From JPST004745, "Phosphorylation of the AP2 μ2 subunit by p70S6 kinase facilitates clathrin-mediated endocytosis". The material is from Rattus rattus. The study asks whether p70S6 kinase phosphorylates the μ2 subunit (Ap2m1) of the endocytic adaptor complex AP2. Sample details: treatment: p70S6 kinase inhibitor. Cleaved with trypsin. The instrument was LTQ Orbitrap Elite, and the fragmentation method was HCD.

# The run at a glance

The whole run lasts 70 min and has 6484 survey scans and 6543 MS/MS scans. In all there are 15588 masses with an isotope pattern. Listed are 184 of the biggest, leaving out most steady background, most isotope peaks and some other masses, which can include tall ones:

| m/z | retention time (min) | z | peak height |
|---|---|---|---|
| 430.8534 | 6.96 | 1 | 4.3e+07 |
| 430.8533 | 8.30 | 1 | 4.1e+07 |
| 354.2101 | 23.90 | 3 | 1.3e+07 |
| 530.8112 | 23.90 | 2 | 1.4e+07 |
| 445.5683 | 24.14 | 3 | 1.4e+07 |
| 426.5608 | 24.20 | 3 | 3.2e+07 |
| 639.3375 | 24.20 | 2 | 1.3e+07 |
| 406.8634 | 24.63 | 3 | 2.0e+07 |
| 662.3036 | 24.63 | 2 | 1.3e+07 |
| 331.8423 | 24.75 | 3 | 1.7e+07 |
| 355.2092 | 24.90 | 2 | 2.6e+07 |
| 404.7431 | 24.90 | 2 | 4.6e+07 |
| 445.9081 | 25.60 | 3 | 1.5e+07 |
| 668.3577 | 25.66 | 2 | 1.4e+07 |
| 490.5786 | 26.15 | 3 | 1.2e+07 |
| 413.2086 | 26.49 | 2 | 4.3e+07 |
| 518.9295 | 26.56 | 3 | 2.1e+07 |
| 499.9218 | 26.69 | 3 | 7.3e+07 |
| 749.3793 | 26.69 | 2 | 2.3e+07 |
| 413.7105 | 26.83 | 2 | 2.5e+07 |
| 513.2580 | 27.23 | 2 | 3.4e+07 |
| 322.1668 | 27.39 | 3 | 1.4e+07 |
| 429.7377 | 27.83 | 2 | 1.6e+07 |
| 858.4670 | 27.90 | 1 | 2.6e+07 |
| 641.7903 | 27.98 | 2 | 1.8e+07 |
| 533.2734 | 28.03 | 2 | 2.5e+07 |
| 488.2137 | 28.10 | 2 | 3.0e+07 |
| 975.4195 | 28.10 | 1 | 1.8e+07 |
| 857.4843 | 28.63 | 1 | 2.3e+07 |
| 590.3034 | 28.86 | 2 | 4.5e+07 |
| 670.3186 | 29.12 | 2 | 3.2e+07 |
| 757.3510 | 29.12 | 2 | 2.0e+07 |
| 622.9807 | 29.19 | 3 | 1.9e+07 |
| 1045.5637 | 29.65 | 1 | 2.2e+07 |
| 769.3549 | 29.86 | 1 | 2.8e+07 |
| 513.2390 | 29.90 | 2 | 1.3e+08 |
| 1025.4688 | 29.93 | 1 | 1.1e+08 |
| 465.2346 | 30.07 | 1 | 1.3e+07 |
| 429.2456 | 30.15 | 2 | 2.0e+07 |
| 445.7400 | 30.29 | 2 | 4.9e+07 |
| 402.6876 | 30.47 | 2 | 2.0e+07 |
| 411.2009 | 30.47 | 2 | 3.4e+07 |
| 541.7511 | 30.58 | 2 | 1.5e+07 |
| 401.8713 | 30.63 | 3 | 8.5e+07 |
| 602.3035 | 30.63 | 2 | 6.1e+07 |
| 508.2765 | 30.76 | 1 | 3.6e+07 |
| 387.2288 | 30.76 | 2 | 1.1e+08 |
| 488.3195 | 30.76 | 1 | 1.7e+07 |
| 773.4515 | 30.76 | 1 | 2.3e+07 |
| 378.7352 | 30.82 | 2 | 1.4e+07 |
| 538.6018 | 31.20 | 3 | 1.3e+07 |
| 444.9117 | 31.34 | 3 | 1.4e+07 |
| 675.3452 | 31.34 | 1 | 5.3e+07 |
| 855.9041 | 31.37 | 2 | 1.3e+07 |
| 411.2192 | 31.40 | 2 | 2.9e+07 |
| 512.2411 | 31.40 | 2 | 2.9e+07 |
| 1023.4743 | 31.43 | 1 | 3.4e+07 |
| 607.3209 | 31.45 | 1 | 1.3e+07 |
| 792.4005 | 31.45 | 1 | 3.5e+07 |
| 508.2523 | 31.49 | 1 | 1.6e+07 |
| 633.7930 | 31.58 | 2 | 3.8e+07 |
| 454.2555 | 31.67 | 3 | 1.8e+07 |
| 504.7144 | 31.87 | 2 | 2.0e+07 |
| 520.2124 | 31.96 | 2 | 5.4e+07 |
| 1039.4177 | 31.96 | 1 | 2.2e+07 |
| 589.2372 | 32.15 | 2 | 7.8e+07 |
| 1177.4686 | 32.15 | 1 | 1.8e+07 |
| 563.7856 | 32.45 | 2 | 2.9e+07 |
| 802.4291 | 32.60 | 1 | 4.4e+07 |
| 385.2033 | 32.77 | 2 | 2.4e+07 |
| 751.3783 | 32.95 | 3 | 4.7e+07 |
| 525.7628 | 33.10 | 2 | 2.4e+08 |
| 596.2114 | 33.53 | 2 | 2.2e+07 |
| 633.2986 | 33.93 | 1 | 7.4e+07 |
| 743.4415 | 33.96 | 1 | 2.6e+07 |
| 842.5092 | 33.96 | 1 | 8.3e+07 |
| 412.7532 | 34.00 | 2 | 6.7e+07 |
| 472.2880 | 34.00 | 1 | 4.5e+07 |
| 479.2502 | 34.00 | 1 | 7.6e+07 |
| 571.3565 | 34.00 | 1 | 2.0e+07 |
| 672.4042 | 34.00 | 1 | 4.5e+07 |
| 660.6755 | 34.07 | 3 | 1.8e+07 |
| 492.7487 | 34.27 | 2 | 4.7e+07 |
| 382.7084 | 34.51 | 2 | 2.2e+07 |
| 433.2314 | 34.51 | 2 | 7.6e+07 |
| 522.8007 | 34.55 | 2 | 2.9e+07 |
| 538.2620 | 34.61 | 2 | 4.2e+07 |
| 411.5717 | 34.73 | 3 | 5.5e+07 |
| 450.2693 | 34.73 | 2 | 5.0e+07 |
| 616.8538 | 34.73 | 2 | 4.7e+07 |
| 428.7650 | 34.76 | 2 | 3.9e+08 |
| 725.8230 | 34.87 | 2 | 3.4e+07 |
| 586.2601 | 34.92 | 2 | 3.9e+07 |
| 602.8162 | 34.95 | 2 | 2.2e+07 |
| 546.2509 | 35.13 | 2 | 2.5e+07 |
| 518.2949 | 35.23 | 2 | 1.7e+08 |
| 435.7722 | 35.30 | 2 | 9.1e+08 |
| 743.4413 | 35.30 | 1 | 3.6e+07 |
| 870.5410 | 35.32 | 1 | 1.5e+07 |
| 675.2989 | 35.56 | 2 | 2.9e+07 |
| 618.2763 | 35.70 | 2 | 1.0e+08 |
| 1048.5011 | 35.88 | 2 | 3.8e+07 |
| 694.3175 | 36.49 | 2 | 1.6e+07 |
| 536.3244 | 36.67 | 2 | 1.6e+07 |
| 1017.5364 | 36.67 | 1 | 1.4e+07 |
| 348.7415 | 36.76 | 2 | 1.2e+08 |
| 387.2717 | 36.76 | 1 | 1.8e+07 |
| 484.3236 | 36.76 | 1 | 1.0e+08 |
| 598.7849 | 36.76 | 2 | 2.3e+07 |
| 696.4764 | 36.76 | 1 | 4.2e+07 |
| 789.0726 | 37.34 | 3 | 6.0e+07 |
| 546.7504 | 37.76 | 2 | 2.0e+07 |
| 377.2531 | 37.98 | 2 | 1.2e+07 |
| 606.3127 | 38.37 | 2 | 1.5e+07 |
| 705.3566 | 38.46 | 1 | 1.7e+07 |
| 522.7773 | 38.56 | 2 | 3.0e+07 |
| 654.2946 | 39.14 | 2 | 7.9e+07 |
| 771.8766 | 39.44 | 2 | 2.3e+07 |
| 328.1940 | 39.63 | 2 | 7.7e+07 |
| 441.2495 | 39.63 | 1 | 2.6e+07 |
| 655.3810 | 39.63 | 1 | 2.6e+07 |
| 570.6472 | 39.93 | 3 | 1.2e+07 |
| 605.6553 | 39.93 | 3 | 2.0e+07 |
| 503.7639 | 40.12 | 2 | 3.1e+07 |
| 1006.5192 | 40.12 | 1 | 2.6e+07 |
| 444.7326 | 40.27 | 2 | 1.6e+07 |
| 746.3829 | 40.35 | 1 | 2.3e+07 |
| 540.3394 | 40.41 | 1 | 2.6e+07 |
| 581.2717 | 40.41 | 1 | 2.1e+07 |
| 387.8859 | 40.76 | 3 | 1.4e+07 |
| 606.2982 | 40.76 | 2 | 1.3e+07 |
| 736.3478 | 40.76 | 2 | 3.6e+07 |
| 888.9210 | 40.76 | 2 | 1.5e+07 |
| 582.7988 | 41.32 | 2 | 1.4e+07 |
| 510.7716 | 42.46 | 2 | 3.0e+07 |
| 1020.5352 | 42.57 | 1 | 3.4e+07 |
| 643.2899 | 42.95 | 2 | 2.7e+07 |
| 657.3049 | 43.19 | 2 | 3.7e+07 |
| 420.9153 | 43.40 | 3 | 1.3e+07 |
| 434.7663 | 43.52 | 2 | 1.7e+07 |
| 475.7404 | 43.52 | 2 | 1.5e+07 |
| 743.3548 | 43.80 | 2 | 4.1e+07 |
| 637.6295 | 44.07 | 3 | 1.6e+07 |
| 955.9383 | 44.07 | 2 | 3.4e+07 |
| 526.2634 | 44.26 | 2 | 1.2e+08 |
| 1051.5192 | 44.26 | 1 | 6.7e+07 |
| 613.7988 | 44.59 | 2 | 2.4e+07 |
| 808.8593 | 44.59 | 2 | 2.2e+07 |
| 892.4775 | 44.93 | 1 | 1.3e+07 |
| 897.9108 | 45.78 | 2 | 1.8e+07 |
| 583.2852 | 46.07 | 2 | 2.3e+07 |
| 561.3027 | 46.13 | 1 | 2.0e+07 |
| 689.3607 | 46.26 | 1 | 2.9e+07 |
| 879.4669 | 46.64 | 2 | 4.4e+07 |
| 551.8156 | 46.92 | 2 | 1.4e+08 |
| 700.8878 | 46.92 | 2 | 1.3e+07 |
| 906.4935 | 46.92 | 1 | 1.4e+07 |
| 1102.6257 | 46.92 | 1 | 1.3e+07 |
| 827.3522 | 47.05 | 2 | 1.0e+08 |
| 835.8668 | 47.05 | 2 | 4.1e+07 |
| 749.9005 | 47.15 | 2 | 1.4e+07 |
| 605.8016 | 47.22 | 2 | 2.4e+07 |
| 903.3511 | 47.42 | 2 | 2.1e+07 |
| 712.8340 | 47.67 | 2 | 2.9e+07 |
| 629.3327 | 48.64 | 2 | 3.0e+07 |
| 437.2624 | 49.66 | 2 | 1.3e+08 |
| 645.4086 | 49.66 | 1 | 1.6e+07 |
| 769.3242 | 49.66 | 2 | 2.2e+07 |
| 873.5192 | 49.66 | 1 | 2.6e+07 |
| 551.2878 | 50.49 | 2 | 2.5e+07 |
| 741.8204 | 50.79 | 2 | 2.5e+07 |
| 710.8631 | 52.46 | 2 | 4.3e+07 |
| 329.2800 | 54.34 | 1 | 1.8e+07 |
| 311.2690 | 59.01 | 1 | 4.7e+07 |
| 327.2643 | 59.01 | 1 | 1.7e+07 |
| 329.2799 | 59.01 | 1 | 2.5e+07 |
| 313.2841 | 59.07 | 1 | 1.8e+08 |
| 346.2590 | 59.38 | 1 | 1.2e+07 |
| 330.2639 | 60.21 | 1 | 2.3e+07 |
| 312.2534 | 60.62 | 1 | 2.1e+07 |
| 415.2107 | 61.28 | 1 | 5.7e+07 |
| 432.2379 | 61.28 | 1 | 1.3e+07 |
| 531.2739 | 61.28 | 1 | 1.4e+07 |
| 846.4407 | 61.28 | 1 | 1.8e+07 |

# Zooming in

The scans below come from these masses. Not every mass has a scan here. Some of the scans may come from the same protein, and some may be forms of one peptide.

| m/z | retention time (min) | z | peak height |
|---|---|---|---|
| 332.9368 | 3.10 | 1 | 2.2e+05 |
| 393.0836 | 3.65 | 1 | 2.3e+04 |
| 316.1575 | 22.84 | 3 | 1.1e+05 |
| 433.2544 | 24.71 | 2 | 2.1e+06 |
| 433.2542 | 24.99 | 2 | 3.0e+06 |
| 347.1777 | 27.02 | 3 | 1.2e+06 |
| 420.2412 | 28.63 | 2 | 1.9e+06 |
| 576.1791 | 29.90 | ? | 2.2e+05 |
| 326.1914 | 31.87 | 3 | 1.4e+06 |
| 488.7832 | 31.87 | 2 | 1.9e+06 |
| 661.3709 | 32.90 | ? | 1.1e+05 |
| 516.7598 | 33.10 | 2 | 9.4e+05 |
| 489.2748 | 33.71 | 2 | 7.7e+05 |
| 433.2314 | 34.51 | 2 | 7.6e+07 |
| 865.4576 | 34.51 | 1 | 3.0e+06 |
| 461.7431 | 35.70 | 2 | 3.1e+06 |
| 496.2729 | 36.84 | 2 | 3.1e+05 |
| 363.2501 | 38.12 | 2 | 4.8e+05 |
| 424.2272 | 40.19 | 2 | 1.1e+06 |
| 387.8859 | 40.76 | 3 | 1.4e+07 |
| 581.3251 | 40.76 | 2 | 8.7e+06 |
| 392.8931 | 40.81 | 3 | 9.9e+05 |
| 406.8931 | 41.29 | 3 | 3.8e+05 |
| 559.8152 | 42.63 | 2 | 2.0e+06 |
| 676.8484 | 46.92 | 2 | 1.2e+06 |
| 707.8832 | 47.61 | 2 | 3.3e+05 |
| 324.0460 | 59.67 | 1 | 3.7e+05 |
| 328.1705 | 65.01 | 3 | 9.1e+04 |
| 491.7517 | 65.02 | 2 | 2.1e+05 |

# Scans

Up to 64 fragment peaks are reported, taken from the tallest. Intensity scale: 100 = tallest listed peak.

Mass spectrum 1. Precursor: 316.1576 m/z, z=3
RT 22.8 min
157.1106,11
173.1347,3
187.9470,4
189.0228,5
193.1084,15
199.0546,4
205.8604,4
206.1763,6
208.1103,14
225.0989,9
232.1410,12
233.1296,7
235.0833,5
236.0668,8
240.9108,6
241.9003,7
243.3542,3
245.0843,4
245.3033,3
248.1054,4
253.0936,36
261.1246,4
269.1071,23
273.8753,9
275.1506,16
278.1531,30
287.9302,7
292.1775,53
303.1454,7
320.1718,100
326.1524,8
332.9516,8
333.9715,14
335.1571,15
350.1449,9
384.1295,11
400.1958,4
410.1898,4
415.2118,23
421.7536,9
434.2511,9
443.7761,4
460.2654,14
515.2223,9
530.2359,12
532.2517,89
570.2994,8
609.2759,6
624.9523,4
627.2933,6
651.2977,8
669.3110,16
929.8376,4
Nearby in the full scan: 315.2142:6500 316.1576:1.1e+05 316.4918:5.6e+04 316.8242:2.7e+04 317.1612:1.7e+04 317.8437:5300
Peaks accounted for:
- 208.1103: y3++
- 225.0989: int DH-CO
- 253.0936: int DH
- 261.1246: y2-NH3
- 269.1071: int HM
- 278.1531: y2
- 292.1775: a2
- 303.1454: b2-NH3
- 320.1718: b2
- 326.1524: b5-H2O++
- 335.1571: b5++
- 350.1449: int PDH
- 400.1958: b3-NH3
- 415.2118: y3
- 515.2223: b4-NH3
- 530.2359: y4
- 532.2517: b4
- 609.2759: y5-H2O
- 627.2933: y5
- 651.2977: b5-H2O
- 669.3110: b5
Proposed peptides: {"RYPDHMK": "strong"}
From: Green fluorescent protein (GFP, P42212, Aequorea victoria)

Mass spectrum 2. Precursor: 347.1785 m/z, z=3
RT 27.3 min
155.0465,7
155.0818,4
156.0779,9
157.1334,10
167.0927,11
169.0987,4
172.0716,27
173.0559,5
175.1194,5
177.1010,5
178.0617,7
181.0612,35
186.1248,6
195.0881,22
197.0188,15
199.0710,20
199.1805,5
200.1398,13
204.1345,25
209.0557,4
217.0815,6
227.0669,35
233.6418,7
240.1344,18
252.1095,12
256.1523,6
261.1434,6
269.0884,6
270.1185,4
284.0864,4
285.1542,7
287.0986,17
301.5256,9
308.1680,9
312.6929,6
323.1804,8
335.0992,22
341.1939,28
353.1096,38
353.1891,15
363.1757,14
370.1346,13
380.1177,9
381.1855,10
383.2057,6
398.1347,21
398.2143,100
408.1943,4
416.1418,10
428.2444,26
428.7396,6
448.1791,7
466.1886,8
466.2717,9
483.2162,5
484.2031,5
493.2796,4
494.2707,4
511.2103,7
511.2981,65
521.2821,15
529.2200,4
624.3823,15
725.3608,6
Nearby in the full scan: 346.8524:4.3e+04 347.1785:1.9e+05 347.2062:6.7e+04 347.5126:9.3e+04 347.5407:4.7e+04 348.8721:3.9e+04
Peaks accounted for:
- 186.1248: y1-H2O
- 204.1345: y1
- 217.0815: a2
- 227.0669: b2-H2O
- 256.1523: y4++
- 284.0864: b3-H2O
- 285.1542: int GNI
- 287.0986: int DGN
- 312.6929: y5++
- 323.1804: y2-H2O
- 341.1939: y2
- 381.1855: y3-NH3
- 398.1347: b4-H2O
- 398.2143: y3
- 416.1418: b4
- 494.2707: y4-NH3
- 511.2103: b5-H2O
- 511.2981: y4
- 529.2200: b5
- 624.3823: y5
Proposed peptides: {"EDGNILGHK(cam)": "weak", "EDGNILGH(cam)K": "very weak"}
From: Green fluorescent protein (GFP, P42212, Aequorea victoria), if the peptide is right

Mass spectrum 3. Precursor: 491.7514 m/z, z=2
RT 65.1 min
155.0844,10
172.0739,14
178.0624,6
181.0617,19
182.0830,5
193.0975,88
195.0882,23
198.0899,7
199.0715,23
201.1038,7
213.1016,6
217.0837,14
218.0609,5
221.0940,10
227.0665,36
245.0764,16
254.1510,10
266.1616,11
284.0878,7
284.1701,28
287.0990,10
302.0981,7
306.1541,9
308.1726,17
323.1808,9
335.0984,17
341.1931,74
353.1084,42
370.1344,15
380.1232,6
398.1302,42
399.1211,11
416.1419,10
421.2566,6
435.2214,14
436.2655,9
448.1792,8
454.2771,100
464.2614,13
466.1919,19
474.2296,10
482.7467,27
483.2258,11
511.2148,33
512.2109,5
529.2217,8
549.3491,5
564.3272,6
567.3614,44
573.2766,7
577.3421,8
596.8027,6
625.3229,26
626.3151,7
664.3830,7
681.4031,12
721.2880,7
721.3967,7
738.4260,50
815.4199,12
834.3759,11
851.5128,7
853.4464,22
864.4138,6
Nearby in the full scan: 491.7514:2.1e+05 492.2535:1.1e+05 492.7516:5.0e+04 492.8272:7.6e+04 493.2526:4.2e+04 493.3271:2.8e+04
Peaks accounted for:
- 195.0882: int GH
- 217.0837: a2
- 227.0665: b2-H2O
- 245.0764: b2
- 266.1616: y2-H2O
- 284.0878: b3-H2O
- 284.1701: y2
- 287.0990: int DGN
- 302.0981: b3
- 308.1726: int LGH
- 323.1808: y3-H2O
- 341.1931: y3
- 398.1302: b4-H2O
- 416.1419: b4
- 421.2566: int ILGH
- 436.2655: y4-H2O
- 454.2771: y4
- 482.7467: p-H2O++
- 511.2148: b5-H2O
- 529.2217: b5
- 567.3614: y5
- 664.3830: y6-NH3
- 681.4031: y6
- 721.3967: y7-NH3
- 738.4260: y7
- 853.4464: y8
Proposed peptides: {"EDGNILGHK": "very strong"}
From: Green fluorescent protein (GFP, P42212, Aequorea victoria)

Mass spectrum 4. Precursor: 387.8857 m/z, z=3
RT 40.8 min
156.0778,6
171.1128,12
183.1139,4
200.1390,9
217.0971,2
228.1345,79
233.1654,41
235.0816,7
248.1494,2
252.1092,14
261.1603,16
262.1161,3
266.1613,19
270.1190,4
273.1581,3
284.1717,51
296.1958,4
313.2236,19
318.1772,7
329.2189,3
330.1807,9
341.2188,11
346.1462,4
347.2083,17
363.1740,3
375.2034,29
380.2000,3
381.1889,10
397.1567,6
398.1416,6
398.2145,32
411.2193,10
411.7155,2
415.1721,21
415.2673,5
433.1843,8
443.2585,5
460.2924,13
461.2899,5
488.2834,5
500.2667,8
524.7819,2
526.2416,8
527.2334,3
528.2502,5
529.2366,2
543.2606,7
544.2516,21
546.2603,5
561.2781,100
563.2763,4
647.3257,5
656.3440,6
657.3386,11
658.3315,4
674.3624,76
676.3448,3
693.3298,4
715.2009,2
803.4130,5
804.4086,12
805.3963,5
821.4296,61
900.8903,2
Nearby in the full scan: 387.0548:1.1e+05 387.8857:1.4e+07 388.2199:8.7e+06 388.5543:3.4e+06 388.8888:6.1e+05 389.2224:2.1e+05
Peaks accounted for:
- 171.1128: b2
- 200.1390: a3
- 228.1345: b3
- 233.1654: int LF-CO
- 252.1092: int NH
- 261.1603: int LF
- 266.1613: y2-H2O
- 284.1717: y2
- 313.2236: a4
- 341.2188: b4
- 375.2034: int GGLF
- 381.1889: y3-NH3
- 398.2145: y3
- 411.2193: y6++
- 415.1721: int YNH
- 460.2924: a5
- 488.2834: b5
- 524.7819: y9++
- 544.2516: y4-NH3
- 561.2781: y4
- 657.3386: y5-NH3
- 674.3624: y5
- 804.4086: y6-NH3
- 821.4296: y6
Proposed peptides: {"IGGLFIYNHK": "very strong"}
From: AP-2 complex subunit mu (Ap2m1, P84092, Rattus norvegicus)

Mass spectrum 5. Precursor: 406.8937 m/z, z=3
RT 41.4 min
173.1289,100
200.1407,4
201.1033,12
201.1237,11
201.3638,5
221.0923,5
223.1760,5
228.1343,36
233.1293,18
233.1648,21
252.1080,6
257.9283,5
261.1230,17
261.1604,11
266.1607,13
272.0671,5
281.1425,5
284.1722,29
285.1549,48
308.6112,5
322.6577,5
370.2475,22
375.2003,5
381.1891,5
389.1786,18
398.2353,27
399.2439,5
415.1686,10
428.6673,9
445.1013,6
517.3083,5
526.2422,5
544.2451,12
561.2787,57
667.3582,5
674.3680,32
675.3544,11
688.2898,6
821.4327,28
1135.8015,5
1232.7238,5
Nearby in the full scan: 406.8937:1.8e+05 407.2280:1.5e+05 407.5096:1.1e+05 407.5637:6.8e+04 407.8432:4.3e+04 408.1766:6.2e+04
Relative to scan 4, the neutral mass is about 57.02 Da heavier. Shared peaks include scan 4's y2, y4, y5 and y6. Moved by the same mass: scan 4's b2 to 228.1343, b3 to 285.1549, b4 to 398.2353.
Peaks accounted for:
- 200.1407: a2
- 228.1343: b2
- 233.1648: int LF-CO
- 252.1080: int NH
- 261.1604: int LF
- 266.1607: y2-H2O
- 281.1425: y4++
- 284.1722: y2
- 285.1549: b3
- 370.2475: a4
- 375.2003: int GGLF
- 381.1891: y3-NH3
- 398.2353: b4
- 544.2451: y4-NH3
- 561.2787: y4
- 674.3680: y5
- 821.4327: y6
Proposed peptides: {"(cam)-IGGLFIYNHK": "moderate"}
From: AP-2 complex subunit mu (Ap2m1, P84092, Rattus norvegicus), if the peptide is right

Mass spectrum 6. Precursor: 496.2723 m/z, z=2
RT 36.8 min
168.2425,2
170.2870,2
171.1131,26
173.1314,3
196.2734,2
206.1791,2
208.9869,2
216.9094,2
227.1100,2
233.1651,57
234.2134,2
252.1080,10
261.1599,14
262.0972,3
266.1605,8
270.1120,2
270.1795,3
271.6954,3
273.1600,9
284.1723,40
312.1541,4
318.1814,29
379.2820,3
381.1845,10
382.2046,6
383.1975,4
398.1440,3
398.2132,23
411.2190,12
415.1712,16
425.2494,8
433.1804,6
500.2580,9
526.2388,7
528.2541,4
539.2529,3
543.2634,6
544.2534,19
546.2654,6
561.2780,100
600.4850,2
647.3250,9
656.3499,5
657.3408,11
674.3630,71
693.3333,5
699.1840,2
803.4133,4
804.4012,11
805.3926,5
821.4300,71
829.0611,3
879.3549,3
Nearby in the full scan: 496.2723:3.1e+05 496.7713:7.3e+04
Compared with scan 4, the neutral mass is about 170.11 Da lighter. Shared peaks include scan 4's y2, y3, y4, y5, y6 and y6++. Shifted by that mass: that scan's b4 to 171.1131 (b2 here), b5 to 318.1814 (b3 here).
Peaks accounted for:
- 171.1131: b2
- 233.1651: int LF-CO
- 252.1080: int NH
- 261.1599: int LF
- 266.1605: y2-H2O
- 284.1723: y2
- 318.1814: b3
- 381.1845: y3-NH3
- 398.2132: y3
- 411.2190: y6++
- 415.1712: int YNH
- 528.2541: int IYNH
- 543.2634: y4-H2O
- 544.2534: y4-NH3
- 561.2780: y4
- 657.3408: y5-NH3
- 674.3630: y5
- 804.4012: y6-NH3
- 821.4300: y6
Proposed peptides: {"GLFIYNHK": "very strong"}
From: AP-2 complex subunit mu (Ap2m1, P84092, Rattus norvegicus)

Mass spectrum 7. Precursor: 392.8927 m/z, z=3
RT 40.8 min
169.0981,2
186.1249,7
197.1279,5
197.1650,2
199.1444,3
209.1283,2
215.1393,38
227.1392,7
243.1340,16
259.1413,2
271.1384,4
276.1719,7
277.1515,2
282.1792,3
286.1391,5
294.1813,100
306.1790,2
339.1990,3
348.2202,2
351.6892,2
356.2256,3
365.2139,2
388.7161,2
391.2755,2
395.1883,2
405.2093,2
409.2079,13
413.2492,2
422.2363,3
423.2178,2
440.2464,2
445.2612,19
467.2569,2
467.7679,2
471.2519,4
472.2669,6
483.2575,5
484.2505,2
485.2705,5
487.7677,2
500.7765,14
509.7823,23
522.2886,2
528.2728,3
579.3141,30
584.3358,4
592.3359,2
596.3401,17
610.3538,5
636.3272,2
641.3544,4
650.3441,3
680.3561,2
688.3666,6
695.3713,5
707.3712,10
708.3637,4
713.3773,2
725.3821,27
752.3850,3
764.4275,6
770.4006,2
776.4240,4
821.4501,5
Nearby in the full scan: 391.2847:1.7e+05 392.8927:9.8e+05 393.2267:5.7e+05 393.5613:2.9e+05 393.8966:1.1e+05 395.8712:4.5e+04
Peaks accounted for:
- 197.1279: y3++
- 276.1719: y2-H2O
- 277.1515: y2-NH3
- 294.1813: y2
- 413.2492: b3
- 487.7677: y8-NH3++
- 522.2886: y4
- 764.4275: y6
Proposed peptides: {"K(cam)QVLEEVFK": "very weak", "KQVLEE(cam)VFK": "very weak", "(cam)-KQVLEEVFK": "very weak"}
From: WD repeat and FYVE domain-containing protein 3 (Wdfy3, A0A8I6A7K7, Rattus norvegicus), if the peptide is right

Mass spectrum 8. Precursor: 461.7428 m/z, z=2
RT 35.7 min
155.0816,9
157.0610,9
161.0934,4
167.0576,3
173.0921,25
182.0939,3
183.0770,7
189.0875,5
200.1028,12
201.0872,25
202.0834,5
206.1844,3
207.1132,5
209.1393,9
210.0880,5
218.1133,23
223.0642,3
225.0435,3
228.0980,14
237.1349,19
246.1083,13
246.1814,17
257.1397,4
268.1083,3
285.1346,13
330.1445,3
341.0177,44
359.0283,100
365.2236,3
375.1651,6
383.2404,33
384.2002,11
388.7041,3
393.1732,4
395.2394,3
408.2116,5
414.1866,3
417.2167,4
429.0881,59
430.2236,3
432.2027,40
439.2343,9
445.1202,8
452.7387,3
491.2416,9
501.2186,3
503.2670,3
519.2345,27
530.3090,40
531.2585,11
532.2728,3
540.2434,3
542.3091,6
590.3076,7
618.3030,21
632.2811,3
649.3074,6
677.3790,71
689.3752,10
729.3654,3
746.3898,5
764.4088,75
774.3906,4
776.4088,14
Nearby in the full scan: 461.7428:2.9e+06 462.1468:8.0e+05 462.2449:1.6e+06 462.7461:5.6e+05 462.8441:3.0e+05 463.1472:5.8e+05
Peaks accounted for:
- 218.1133: a2
- 228.0980: b2-H2O
- 246.1083: b2
- 246.1814: y2
- 375.1651: b3-H2O
- 383.2404: y3
- 384.2002: int FHV
- 393.1732: b3
- 432.2027: int FFH
- 452.7387: p-H2O++
- 519.2345: int SFFH
- 530.3090: y4
- 540.2434: b4
- 677.3790: y5
- 764.4088: y6
Proposed peptides: {"(cam)-TSFFHVK": "moderate"}
From: AP-2 complex subunit mu (Ap2m1, P84092, Rattus norvegicus), if the peptide is right

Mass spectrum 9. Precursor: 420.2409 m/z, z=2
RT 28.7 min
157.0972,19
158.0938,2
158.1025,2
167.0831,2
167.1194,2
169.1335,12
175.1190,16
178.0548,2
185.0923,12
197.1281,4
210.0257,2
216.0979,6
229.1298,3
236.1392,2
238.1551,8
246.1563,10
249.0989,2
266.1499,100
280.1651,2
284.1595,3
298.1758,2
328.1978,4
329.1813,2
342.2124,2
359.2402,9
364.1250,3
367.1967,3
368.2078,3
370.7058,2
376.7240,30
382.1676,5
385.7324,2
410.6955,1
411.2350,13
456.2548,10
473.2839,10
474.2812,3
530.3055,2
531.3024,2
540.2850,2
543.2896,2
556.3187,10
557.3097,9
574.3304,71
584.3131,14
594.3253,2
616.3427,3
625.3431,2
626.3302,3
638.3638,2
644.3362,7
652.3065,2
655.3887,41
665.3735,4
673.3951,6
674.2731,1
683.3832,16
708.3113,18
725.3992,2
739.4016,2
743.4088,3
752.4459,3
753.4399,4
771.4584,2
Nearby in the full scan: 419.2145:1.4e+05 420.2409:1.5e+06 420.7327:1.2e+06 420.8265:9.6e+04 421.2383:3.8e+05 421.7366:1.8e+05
Peaks accounted for:
- 157.0972: a2
- 158.0938: y1-NH3
- 158.1025: a2 isotope
- 167.0831: b2-H2O
- 169.1335: int PV-CO
- 175.1190: y1
- 185.0923: b2
- 197.1281: int PV
- 229.1298: y2-NH3
- 246.1563: y2
- 266.1499: b3-H2O
- 280.1651: int PVT(-h2o)
- 284.1595: b3
- 328.1978: y6++
- 342.2124: y3-NH3
- 359.2402: y3
- 367.1967: b4
- 368.2078: y7-NH3++
- 376.7240: y7++
- 411.2350: p-H2O++
- 456.2548: y4-NH3
- 473.2839: y4
- 556.3187: y5
- 594.3253: b6
- 638.3638: y6-NH3
- 655.3887: y6
- 752.4459: y7
Proposed peptides: {"SPVT(-h2o)NIAR": "very weak"}
From: AP-2 complex subunit mu (Ap2m1, P84092, Rattus norvegicus), if the peptide is right

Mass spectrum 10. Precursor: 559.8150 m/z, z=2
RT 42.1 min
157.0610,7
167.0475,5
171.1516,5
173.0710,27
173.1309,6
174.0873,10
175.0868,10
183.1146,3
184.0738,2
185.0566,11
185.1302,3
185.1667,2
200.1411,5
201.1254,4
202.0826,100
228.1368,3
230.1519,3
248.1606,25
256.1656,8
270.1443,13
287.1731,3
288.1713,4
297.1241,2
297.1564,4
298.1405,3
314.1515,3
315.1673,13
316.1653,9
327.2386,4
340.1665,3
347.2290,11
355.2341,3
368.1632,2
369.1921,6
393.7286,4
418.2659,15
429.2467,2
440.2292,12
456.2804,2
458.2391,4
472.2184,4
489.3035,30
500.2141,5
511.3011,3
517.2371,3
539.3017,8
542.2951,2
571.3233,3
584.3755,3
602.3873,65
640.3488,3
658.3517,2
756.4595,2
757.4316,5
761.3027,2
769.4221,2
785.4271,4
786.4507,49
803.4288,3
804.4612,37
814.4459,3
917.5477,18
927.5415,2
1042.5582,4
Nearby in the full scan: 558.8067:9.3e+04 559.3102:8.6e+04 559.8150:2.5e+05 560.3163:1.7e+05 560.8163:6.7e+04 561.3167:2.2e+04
Peaks accounted for:
- 174.0873: a2
- 183.1146: int VT-H2O
- 184.0738: b2-H2O
- 185.0566: b2-NH3
- 185.1302: int LA
- 201.1254: int VT
- 202.0826: b2
- 230.1519: y2-H2O
- 248.1606: y2
- 256.1656: int LAA
- 287.1731: a3
- 288.1713: int IW(ox)-CO
- 297.1564: b3-H2O
- 298.1405: b3-NH3
- 315.1673: b3
- 316.1653: int IW(ox)
- 347.2290: y3
- 355.2341: int LAAV
- 393.7286: y7-H2O++
- 418.2659: y4
- 429.2467: int IW(ox)L
- 458.2391: int W(ox)LAA
- 489.3035: y5
- 500.2141: b4-NH3
- 517.2371: b4
- 584.3755: y6-H2O
- 602.3873: y6
- 786.4507: y7-H2O
- 804.4612: y7
- 917.5477: y8
Proposed peptides: {"SNIW(ox)LAAVTK": "strong"}
From: AP-2 complex subunit mu (Ap2m1, P84092, Rattus norvegicus)

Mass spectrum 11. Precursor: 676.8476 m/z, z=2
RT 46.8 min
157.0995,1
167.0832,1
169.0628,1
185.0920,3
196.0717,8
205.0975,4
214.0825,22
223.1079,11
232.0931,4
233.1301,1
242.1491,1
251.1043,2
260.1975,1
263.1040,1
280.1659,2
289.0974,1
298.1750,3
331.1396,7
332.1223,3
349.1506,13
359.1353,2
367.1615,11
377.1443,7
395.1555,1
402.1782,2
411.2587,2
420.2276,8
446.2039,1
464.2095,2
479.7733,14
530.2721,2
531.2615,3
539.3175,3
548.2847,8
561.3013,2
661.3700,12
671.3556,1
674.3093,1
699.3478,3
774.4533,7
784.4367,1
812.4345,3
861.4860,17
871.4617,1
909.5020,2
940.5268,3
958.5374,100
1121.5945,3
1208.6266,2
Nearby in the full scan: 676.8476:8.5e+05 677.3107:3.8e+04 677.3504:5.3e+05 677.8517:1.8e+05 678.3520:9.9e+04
Peaks accounted for:
- 167.0832: int PS-H2O
- 185.0920: int PS
- 214.0825: b3-H2O
- 223.1079: int SY-CO
- 232.0931: b3
- 242.1491: int LQ
- 251.1043: int SY
- 260.1975: y2
- 280.1659: int PSL-H2O
- 289.0974: int QC(cam)
- 298.1750: int PSL
- 367.1615: a4
- 377.1443: b4-H2O
- 395.1555: b4
- 402.1782: int LQC(cam)
- 411.2587: int PSLL
- 420.2276: y3
- 479.7733: y8++
- 530.2721: y4-H2O
- 531.2615: y4-NH3
- 539.3175: int PSLLQ
- 548.2847: y4
- 561.3013: y9++
- 661.3700: y5
- 674.3093: b7-H2O
- 699.3478: int PSLLQC(cam)
- 774.4533: y6
- 861.4860: y7
- 940.5268: y8-H2O
- 958.5374: y8
- 1121.5945: y9
- 1208.6266: y10
Proposed peptides: {"GSSYPSLLQC(cam)LK": "very strong"}
From: Trypsin (P00761, Sus scrofa), a common contaminant

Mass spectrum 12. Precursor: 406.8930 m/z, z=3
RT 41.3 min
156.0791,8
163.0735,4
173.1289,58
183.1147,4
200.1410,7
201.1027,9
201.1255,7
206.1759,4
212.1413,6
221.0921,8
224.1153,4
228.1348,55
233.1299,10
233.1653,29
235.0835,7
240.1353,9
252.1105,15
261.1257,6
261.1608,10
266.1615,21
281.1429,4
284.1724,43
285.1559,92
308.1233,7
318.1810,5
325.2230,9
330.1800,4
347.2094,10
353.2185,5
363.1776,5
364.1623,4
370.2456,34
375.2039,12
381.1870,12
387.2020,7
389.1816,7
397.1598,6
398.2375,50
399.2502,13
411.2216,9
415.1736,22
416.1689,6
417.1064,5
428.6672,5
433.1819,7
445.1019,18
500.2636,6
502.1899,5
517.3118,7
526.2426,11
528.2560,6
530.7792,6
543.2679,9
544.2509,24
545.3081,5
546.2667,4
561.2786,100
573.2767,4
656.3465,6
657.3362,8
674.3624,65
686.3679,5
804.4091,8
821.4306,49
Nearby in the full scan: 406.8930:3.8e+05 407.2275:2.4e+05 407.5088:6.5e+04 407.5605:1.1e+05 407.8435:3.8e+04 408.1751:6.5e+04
Against scan 4, this peptide measures about 57.02 Da heavier. Recurring here: scan 4's y2, y4, y5, y6 and y6++. Shifted by that mass: scan 4's b2 to 228.1348, b3 to 285.1559, b4 to 398.2375, b5 to 545.3081.
Peaks accounted for:
- 200.1410: a2
- 224.1153: int NH-CO
- 228.1348: b2
- 233.1653: int LF-CO
- 252.1105: int NH
- 261.1608: int LF
- 266.1615: y2-H2O
- 281.1429: y4++
- 284.1724: y2
- 285.1559: b3
- 318.1810: int GLF
- 370.2456: a4
- 375.2039: int GGLF
- 381.1870: y3-NH3
- 398.2375: b4
- 411.2216: y6++
- 415.1736: int YNH
- 517.3118: a5
- 528.2560: int IYNH
- 543.2679: y4-H2O
- 544.2509: y4-NH3
- 545.3081: b5
- 561.2786: y4
- 657.3362: y5-NH3
- 674.3624: y5
- 804.4091: y6-NH3
- 821.4306: y6
Proposed peptides: {"(cam)-IGGLFIYNHK": "moderate"}
From: AP-2 complex subunit mu (Ap2m1, P84092, Rattus norvegicus), if the peptide is right

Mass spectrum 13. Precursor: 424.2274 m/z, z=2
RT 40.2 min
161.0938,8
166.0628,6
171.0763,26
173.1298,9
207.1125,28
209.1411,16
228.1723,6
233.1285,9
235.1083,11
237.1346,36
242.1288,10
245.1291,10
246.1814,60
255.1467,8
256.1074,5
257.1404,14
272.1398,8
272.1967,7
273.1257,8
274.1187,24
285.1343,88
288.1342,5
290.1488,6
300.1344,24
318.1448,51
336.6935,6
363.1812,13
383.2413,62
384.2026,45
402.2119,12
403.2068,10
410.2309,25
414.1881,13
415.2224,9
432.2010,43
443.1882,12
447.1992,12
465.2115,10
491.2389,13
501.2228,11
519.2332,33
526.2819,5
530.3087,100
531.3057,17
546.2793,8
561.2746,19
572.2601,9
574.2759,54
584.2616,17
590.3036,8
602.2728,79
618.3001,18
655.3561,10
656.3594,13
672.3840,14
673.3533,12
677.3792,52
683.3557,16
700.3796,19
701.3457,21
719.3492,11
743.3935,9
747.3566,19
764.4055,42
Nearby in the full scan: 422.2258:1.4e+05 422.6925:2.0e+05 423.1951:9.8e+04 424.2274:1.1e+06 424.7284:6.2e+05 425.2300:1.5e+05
Peaks accounted for:
- 171.0763: b2
- 207.1125: int SF-CO
- 209.1411: int HV-CO
- 228.1723: y2-H2O
- 235.1083: int SF
- 237.1346: int HV
- 246.1814: y2
- 257.1404: y4-NH3++
- 285.1343: int FH
- 290.1488: a3
- 300.1344: b3-H2O
- 318.1448: b3
- 383.2413: y3
- 384.2026: int FHV
- 415.2224: p-H2O++
- 432.2010: int FFH
- 447.1992: b4-H2O
- 465.2115: b4
- 519.2332: int SFFH
- 530.3087: y4
- 574.2759: a5
- 584.2616: b5-H2O
- 602.2728: b5
- 677.3792: y5
- 701.3457: b6
- 764.4055: y6
Proposed peptides: {"T(-h2o)SFFHVK": "strong"}
From: AP-2 complex subunit mu (Ap2m1, P84092, Rattus norvegicus)

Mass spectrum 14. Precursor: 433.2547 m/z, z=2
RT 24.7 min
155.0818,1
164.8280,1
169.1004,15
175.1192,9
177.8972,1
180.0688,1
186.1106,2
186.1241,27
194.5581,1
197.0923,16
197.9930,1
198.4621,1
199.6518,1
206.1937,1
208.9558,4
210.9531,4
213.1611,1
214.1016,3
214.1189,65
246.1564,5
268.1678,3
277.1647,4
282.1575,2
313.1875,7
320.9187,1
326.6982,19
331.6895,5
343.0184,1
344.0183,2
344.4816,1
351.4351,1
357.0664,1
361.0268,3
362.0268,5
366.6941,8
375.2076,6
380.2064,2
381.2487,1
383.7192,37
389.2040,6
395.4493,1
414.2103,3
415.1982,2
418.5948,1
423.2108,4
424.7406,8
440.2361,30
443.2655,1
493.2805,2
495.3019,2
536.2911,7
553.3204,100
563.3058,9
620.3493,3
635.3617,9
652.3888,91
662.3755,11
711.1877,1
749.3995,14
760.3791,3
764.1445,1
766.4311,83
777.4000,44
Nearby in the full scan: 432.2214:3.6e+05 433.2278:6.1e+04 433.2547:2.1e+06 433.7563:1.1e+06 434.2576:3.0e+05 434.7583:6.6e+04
Peaks accounted for:
- 175.1192: y1
- 186.1241: a2
- 197.0923: b2-NH3
- 213.1611: int VI
- 214.1189: b2
- 246.1564: y2
- 277.1647: y4++
- 313.1875: b3
- 326.6982: y5++
- 375.2076: y6-NH3++
- 383.7192: y6++
- 423.2108: y3-NH3
- 424.7406: p-NH3++
- 440.2361: y3
- 536.2911: y4-NH3
- 553.3204: y4
- 620.3493: b5
- 635.3617: y5-NH3
- 652.3888: y5
- 749.3995: y6-NH3
- 766.4311: y6
Proposed peptides: {"VNVIH(cam)AR": "strong"}
From: AP-2 complex subunit mu (Ap2m1, P84092, Rattus norvegicus)

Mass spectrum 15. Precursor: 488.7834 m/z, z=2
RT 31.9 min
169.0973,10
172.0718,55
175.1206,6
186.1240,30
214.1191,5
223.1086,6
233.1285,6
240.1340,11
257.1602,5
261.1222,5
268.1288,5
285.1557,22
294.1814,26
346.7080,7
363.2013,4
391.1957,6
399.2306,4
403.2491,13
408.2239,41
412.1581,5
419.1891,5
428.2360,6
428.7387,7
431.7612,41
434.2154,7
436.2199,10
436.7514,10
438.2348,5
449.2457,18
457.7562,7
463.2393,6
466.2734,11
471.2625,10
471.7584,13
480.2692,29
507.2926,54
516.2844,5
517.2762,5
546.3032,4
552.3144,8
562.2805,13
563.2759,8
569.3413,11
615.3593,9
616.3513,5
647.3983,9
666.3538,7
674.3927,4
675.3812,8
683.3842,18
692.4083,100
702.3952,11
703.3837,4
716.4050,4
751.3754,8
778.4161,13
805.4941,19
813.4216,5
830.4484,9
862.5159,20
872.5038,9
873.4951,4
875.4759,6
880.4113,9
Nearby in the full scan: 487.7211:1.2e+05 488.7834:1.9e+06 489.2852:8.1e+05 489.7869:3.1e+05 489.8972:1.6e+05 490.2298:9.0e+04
Peaks accounted for:
- 172.0718: b2
- 186.1240: int VN-CO
- 214.1191: int VN
- 257.1602: a3
- 268.1288: b3-NH3
- 285.1557: b3
- 294.1814: y2
- 346.7080: y5++
- 391.1957: y3-NH3
- 403.2491: y6++
- 408.2239: y3
- 431.7612: y7++
- 480.2692: p-NH3++
- 507.2926: y4
- 546.3032: int K(cam)VNF
- 552.3144: b5-NH3
- 569.3413: b5
- 666.3538: b6-NH3
- 675.3812: y5-NH3
- 683.3842: b6
- 692.4083: y5
- 805.4941: y6
- 813.4216: b7-NH3
- 830.4484: b7
- 862.5159: y7
Proposed peptides: {"NGIK(cam)VNFK": "strong"}
From: Green fluorescent protein (GFP, P42212, Aequorea victoria)

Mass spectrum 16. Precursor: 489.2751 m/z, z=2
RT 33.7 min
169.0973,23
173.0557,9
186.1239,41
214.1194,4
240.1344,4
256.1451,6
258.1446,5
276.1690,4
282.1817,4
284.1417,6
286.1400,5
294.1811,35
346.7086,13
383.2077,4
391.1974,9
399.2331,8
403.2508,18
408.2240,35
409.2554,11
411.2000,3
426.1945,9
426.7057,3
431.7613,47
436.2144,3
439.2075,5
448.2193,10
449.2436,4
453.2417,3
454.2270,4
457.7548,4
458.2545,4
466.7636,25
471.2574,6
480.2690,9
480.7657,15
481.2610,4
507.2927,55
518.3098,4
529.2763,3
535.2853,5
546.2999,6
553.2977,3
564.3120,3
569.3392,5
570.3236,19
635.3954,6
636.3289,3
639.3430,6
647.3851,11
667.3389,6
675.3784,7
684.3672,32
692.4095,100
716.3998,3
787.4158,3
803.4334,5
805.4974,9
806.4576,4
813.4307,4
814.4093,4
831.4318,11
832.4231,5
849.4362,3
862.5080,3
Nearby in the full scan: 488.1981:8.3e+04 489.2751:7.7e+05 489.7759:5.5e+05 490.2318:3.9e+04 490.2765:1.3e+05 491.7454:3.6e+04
Peaks accounted for:
- 173.0557: b2
- 258.1446: a3
- 286.1400: b3
- 346.7086: y4++
- 399.2331: y2-H2O
- 403.2508: y5++
- 431.7613: y6++
- 480.2690: p-H2O++
- 480.7657: p-NH3++
- 546.2999: y3-H2O
- 564.3120: y3
- 675.3784: y4-NH3
- 692.4095: y4
- 803.4334: b6
- 805.4974: y5
- 862.5080: y6
Proposed peptides: {"DGIKFK(glut)R": "moderate"}

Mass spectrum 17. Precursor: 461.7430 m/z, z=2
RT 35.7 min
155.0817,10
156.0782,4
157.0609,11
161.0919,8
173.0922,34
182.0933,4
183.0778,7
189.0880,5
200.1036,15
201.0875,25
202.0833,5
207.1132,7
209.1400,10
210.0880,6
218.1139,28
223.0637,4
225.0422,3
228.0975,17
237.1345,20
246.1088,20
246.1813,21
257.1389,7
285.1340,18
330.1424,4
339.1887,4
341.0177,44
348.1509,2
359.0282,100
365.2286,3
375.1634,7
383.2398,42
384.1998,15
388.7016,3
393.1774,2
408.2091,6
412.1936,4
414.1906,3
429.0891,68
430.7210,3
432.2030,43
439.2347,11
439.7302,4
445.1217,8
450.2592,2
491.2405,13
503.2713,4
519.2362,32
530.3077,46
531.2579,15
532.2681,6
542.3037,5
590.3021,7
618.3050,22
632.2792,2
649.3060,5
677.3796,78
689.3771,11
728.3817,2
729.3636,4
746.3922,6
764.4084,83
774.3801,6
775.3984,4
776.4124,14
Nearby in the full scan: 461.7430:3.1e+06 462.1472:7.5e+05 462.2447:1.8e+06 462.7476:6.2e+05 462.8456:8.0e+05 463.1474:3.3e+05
Compared with scan 13, this peptide measures about 75.03 Da heavier. Shared peaks include scan 13's y2, y3, y4, y5 and y6. Moved by the same mass: that scan's b2 to 246.1088, b3 to 393.1774.
Peaks accounted for:
- 218.1139: a2
- 228.0975: b2-H2O
- 246.1088: b2
- 246.1813: y2
- 339.1887: y5++
- 365.2286: y3-H2O
- 375.1634: b3-H2O
- 383.2398: y3
- 384.1998: int FHV
- 393.1774: b3
- 432.2030: int FFH
- 519.2362: int SFFH
- 530.3077: y4
- 677.3796: y5
- 746.3922: y6-H2O
- 764.4084: y6
Proposed peptides: {"(cam)-TSFFHVK": "moderate"}
From: AP-2 complex subunit mu (Ap2m1, P84092, Rattus norvegicus), if the peptide is right

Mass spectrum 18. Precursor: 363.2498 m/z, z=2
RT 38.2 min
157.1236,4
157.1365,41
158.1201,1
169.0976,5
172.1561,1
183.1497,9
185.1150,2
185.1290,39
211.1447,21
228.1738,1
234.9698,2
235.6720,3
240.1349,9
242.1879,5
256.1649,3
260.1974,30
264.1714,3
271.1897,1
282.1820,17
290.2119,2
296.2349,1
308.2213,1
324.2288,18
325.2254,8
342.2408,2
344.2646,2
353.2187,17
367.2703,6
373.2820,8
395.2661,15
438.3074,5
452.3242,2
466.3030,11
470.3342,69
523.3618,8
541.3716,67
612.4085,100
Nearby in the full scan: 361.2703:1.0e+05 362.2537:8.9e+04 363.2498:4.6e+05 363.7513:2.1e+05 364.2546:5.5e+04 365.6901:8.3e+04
Peaks accounted for:
- 157.1365: a2
- 169.0976: int AP
- 185.1290: b2
- 240.1349: int APA
- 242.1879: y2-H2O
- 260.1974: y2
- 264.1714: b3-H2O
- 271.1897: y5++
- 282.1820: b3
- 325.2254: a4
- 353.2187: b4
- 373.2820: y3
- 395.2661: int PALL
- 438.3074: a5
- 466.3030: b5
- 541.3716: y5
- 612.4085: y6
Proposed peptides: {"IAPALLK": "strong"}
From: RCG22569 (rCG_22569, A6INY4, Rattus norvegicus)

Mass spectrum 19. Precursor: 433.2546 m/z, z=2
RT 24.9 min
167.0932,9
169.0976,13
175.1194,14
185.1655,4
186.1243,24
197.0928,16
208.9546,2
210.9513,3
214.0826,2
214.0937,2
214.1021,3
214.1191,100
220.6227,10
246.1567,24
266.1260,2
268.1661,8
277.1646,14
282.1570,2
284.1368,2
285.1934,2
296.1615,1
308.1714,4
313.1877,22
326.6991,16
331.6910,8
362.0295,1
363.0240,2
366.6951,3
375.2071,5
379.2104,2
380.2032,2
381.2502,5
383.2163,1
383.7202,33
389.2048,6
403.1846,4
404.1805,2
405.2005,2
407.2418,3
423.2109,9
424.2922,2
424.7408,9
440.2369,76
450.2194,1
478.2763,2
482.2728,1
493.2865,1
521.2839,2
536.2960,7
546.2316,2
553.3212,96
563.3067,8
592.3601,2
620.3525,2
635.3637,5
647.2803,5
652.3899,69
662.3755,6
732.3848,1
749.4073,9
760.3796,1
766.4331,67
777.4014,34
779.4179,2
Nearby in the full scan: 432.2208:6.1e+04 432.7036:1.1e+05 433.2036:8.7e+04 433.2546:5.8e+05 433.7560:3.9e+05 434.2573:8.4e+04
Same precursor as scan 14 and at about the same time. The peaks in common include that scan's y2, y3, y4, y4++, y5, y5++, y6 and y6++.
Peaks accounted for:
- 175.1194: y1
- 186.1243: a2
- 197.0928: b2-NH3
- 214.1191: b2
- 246.1567: y2
- 266.1260: int H(cam)A
- 277.1646: y4++
- 285.1934: a3
- 296.1615: b3-NH3
- 308.1714: int IH(cam)
- 313.1877: b3
- 326.6991: y5++
- 375.2071: y6-NH3++
- 379.2104: int IH(cam)A
- 383.7202: y6++
- 407.2418: int VIH(cam)
- 423.2109: y3-NH3
- 424.7408: p-NH3++
- 440.2369: y3
- 478.2763: int VIH(cam)A
- 521.2839: int NVIH(cam)
- 536.2960: y4-NH3
- 553.3212: y4
- 592.3601: a5
- 620.3525: b5
- 635.3637: y5-NH3
- 652.3899: y5
- 749.4073: y6-NH3
- 766.4331: y6
Proposed peptides: {"VNVIH(cam)AR": "moderate"}
From: AP-2 complex subunit mu (Ap2m1, P84092, Rattus norvegicus), if the peptide is right

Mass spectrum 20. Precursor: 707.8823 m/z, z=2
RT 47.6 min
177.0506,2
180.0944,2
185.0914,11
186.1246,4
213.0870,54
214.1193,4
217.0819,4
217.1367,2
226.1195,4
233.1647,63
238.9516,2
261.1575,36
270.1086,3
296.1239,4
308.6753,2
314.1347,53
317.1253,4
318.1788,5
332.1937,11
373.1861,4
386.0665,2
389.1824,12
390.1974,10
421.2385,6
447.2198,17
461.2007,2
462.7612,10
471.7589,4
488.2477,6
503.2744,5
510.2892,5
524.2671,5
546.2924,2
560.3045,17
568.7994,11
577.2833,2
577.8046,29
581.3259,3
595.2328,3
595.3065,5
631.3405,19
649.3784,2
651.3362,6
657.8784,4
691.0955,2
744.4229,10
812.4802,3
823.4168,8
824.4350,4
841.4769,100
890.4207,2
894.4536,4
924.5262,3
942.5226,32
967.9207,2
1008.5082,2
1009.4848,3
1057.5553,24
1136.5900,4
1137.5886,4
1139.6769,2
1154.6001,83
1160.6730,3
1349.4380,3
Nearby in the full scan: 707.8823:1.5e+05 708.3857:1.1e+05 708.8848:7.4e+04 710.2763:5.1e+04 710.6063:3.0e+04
Peaks accounted for:
- 185.0914: int AP(ox)
- 213.0870: int PD
- 233.1647: a2
- 261.1575: b2
- 332.1937: y3
- 462.7612: y9-H2O++
- 471.7589: y9++
- 568.7994: y11-H2O++
- 577.8046: y11++
- 651.3362: y12++
- 924.5262: y9-H2O
- 942.5226: y9
- 1057.5553: y10
- 1136.5900: b11-H2O
- 1137.5886: y11-NH3
- 1154.6001: b11
Proposed peptides: {"LFPDAP(ox)LALEANK": "weak"}
From: Interleukin enhancer-binding factor 3 (Ilf3, Q9JIL3, Rattus norvegicus), if the peptide is right

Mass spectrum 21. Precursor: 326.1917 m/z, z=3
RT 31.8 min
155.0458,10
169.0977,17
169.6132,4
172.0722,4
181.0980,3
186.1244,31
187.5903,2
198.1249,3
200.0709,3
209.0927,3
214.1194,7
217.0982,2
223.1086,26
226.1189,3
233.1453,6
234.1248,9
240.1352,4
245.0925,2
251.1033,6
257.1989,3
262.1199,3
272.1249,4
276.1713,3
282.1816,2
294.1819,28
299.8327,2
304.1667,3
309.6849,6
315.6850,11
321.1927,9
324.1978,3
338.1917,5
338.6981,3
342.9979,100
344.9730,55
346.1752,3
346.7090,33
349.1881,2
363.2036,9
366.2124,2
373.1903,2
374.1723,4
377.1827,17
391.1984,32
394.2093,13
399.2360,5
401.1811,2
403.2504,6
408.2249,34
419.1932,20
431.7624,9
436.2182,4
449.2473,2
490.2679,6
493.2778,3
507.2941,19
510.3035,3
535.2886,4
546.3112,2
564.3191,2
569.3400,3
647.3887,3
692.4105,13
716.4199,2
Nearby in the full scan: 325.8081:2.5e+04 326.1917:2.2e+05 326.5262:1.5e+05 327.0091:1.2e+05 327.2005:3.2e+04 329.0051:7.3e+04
Same neutral mass as scan 15, at another charge and at about the same time. Shared peaks include scan 15's b5, y2, y3, y4, y5, y5++, y6++ and y7++.
Peaks accounted for:
- 155.0458: b2-NH3
- 172.0722: b2
- 276.1713: b5-H2O++
- 294.1819: y2
- 338.1917: y5-NH3++
- 346.7090: y5++
- 391.1984: y3-NH3
- 399.2360: int K(cam)VN
- 403.2504: y6++
- 408.2249: y3
- 431.7624: y7++
- 490.2679: y4-NH3
- 507.2941: y4
- 569.3400: b5
- 692.4105: y5
Proposed peptides: {"NGIK(cam)VNFK": "moderate"}
From: Green fluorescent protein (GFP, P42212, Aequorea victoria), if the peptide is right

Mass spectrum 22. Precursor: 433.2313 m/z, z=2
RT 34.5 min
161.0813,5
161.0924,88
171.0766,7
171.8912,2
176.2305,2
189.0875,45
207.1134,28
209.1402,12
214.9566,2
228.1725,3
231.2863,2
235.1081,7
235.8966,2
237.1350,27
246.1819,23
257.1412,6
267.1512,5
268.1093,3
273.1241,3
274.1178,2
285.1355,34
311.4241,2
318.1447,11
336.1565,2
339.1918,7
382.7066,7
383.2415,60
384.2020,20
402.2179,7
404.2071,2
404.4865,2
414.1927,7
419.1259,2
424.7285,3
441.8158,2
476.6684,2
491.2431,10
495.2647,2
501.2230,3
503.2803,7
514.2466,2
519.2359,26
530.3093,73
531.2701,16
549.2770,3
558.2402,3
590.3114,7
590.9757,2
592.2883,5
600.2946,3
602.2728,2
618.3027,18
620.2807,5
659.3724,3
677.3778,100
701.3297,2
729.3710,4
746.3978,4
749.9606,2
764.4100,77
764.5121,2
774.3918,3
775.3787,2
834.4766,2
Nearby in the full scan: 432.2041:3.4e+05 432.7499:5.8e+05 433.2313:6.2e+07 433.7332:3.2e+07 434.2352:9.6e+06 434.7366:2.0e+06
Against scan 13, the neutral mass is about 18.01 Da heavier. The peaks in common include that scan's y2, y3, y4, y5 and y6. Moved by the same mass: that scan's b2 to 189.0875, b3 to 336.1565, b5 to 620.2807.
Peaks accounted for:
- 161.0924: a2
- 171.0766: b2-H2O
- 189.0875: b2
- 207.1134: int SF-CO
- 209.1402: int HV-CO
- 228.1725: y2-H2O
- 235.1081: int SF
- 237.1350: int HV
- 246.1819: y2
- 257.1412: y4-NH3++
- 285.1355: int FH
- 318.1447: b3-H2O
- 336.1565: b3
- 339.1918: y5++
- 382.7066: y6++
- 383.2415: y3
- 384.2020: int FHV
- 519.2359: int SFFH
- 530.3093: y4
- 531.2701: int FFHV
- 592.2883: a5
- 602.2728: b5-H2O
- 620.2807: b5
- 677.3778: y5
- 746.3978: y6-H2O
- 764.4100: y6
Proposed peptides: {"TSFFHVK": "strong"}
From: AP-2 complex subunit mu (Ap2m1, P84092, Rattus norvegicus)

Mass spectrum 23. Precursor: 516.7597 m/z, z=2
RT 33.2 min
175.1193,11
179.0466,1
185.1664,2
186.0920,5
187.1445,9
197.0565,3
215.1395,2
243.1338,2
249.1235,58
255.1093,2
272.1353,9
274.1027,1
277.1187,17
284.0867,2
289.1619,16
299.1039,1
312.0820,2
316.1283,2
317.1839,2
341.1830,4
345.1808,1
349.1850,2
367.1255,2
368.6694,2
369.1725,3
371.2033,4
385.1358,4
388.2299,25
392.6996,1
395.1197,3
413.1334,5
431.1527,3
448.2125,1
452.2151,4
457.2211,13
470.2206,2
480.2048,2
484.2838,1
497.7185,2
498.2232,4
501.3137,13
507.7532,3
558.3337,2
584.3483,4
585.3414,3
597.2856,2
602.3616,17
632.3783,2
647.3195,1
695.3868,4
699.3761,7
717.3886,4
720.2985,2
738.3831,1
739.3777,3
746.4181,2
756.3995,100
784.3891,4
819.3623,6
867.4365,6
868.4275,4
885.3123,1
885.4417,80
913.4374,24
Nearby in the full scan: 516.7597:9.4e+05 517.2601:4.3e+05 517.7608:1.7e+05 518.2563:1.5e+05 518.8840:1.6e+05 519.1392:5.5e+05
Peaks accounted for:
- 175.1193: y1
- 187.1445: int TL-CO
- 215.1395: int TL
- 249.1235: a2
- 272.1353: y2-NH3
- 277.1187: b2
- 284.0867: int EGD(-h2o)
- 289.1619: y2
- 316.1283: b3-H2O
- 371.2033: y3-NH3
- 385.1358: int EGD(-h2o)T
- 388.2299: y3
- 431.1527: b4
- 484.2838: y4-NH3
- 501.3137: y4
- 507.7532: p-H2O++
- 584.3483: y5-H2O
- 602.3616: y5
- 699.3761: y6
- 738.3831: y7-H2O
- 739.3777: y7-NH3
- 756.3995: y7
- 867.4365: y8-H2O
- 885.4417: y8
Proposed peptides: {"FEGD(-h2o)TLVNR": "moderate"}
From: Green fluorescent protein (GFP, P42212, Aequorea victoria), if the peptide is right

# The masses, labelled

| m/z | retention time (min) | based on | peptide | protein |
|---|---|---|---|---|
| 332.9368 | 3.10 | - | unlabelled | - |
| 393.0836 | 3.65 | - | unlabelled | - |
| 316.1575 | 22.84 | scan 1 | RYPDHMK | GFP |
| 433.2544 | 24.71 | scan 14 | VNVIH(cam)AR | Ap2m1 |
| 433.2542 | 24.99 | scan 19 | VNVIH(cam)AR (uncertain) | Ap2m1, if the peptide is right |
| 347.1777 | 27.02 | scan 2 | EDGNILGHK(cam) (only a guess) | GFP, if the peptide is right |
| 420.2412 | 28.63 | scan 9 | SPVT(-h2o)NIAR (only a guess) | Ap2m1, if the peptide is right |
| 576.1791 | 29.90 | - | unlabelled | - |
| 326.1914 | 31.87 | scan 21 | NGIK(cam)VNFK (uncertain) | GFP, if the peptide is right |
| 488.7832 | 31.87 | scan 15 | NGIK(cam)VNFK | GFP |
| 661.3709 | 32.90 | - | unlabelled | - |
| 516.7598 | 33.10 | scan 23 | FEGD(-h2o)TLVNR (uncertain) | GFP, if the peptide is right |
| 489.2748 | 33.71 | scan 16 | DGIKFK(glut)R (uncertain) | - |
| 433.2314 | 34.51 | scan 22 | TSFFHVK | Ap2m1 |
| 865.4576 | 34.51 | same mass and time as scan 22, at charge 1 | TSFFHVK | Ap2m1 |
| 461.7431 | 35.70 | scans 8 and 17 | (cam)-TSFFHVK (uncertain) | Ap2m1, if the peptide is right |
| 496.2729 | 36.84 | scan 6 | GLFIYNHK | Ap2m1 |
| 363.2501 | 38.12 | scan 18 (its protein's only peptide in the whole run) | IAPALLK | RCG22569 (A6INY4) (rests on one peptide) |
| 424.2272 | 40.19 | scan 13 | T(-h2o)SFFHVK | Ap2m1 |
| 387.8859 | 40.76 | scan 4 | IGGLFIYNHK | Ap2m1 |
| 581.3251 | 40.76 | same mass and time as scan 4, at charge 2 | IGGLFIYNHK | Ap2m1 |
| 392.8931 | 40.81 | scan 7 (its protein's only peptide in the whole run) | K(cam)QVLEEVFK (only a guess) | Wdfy3, if the peptide is right (rests on one peptide) |
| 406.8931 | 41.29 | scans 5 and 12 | (cam)-IGGLFIYNHK (uncertain) | Ap2m1, if the peptide is right |
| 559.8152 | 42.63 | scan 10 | SNIW(ox)LAAVTK | Ap2m1 |
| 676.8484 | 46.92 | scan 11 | GSSYPSLLQC(cam)LK | Trypsin (P00761) of Sus scrofa, a contaminant |
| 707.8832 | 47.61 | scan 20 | LFPDAP(ox)LALEANK (only a guess) | Ilf3, if the peptide is right |
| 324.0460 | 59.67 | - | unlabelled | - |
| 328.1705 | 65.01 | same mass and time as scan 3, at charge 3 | EDGNILGHK | GFP |
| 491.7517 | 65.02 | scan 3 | EDGNILGHK | GFP |

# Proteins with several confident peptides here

- Scans 1, 3 and 15: 3 peptides of Green fluorescent protein (GFP, P42212, Aequorea victoria). These scans cover residues 73-79, 132-140 and 159-166 of its 238 residues. Scans 2, 21 and 23 may belong here too.
- Scans 4, 6, 10, 13, 14 and 22: 5 peptides of AP-2 complex subunit mu (Ap2m1, P84092, Rattus norvegicus). These scans cover residues 2-11, 34-40, 53-59 and 61-70 of its 435 residues. Scans 5, 8, 9, 12, 17 and 19 may belong here too.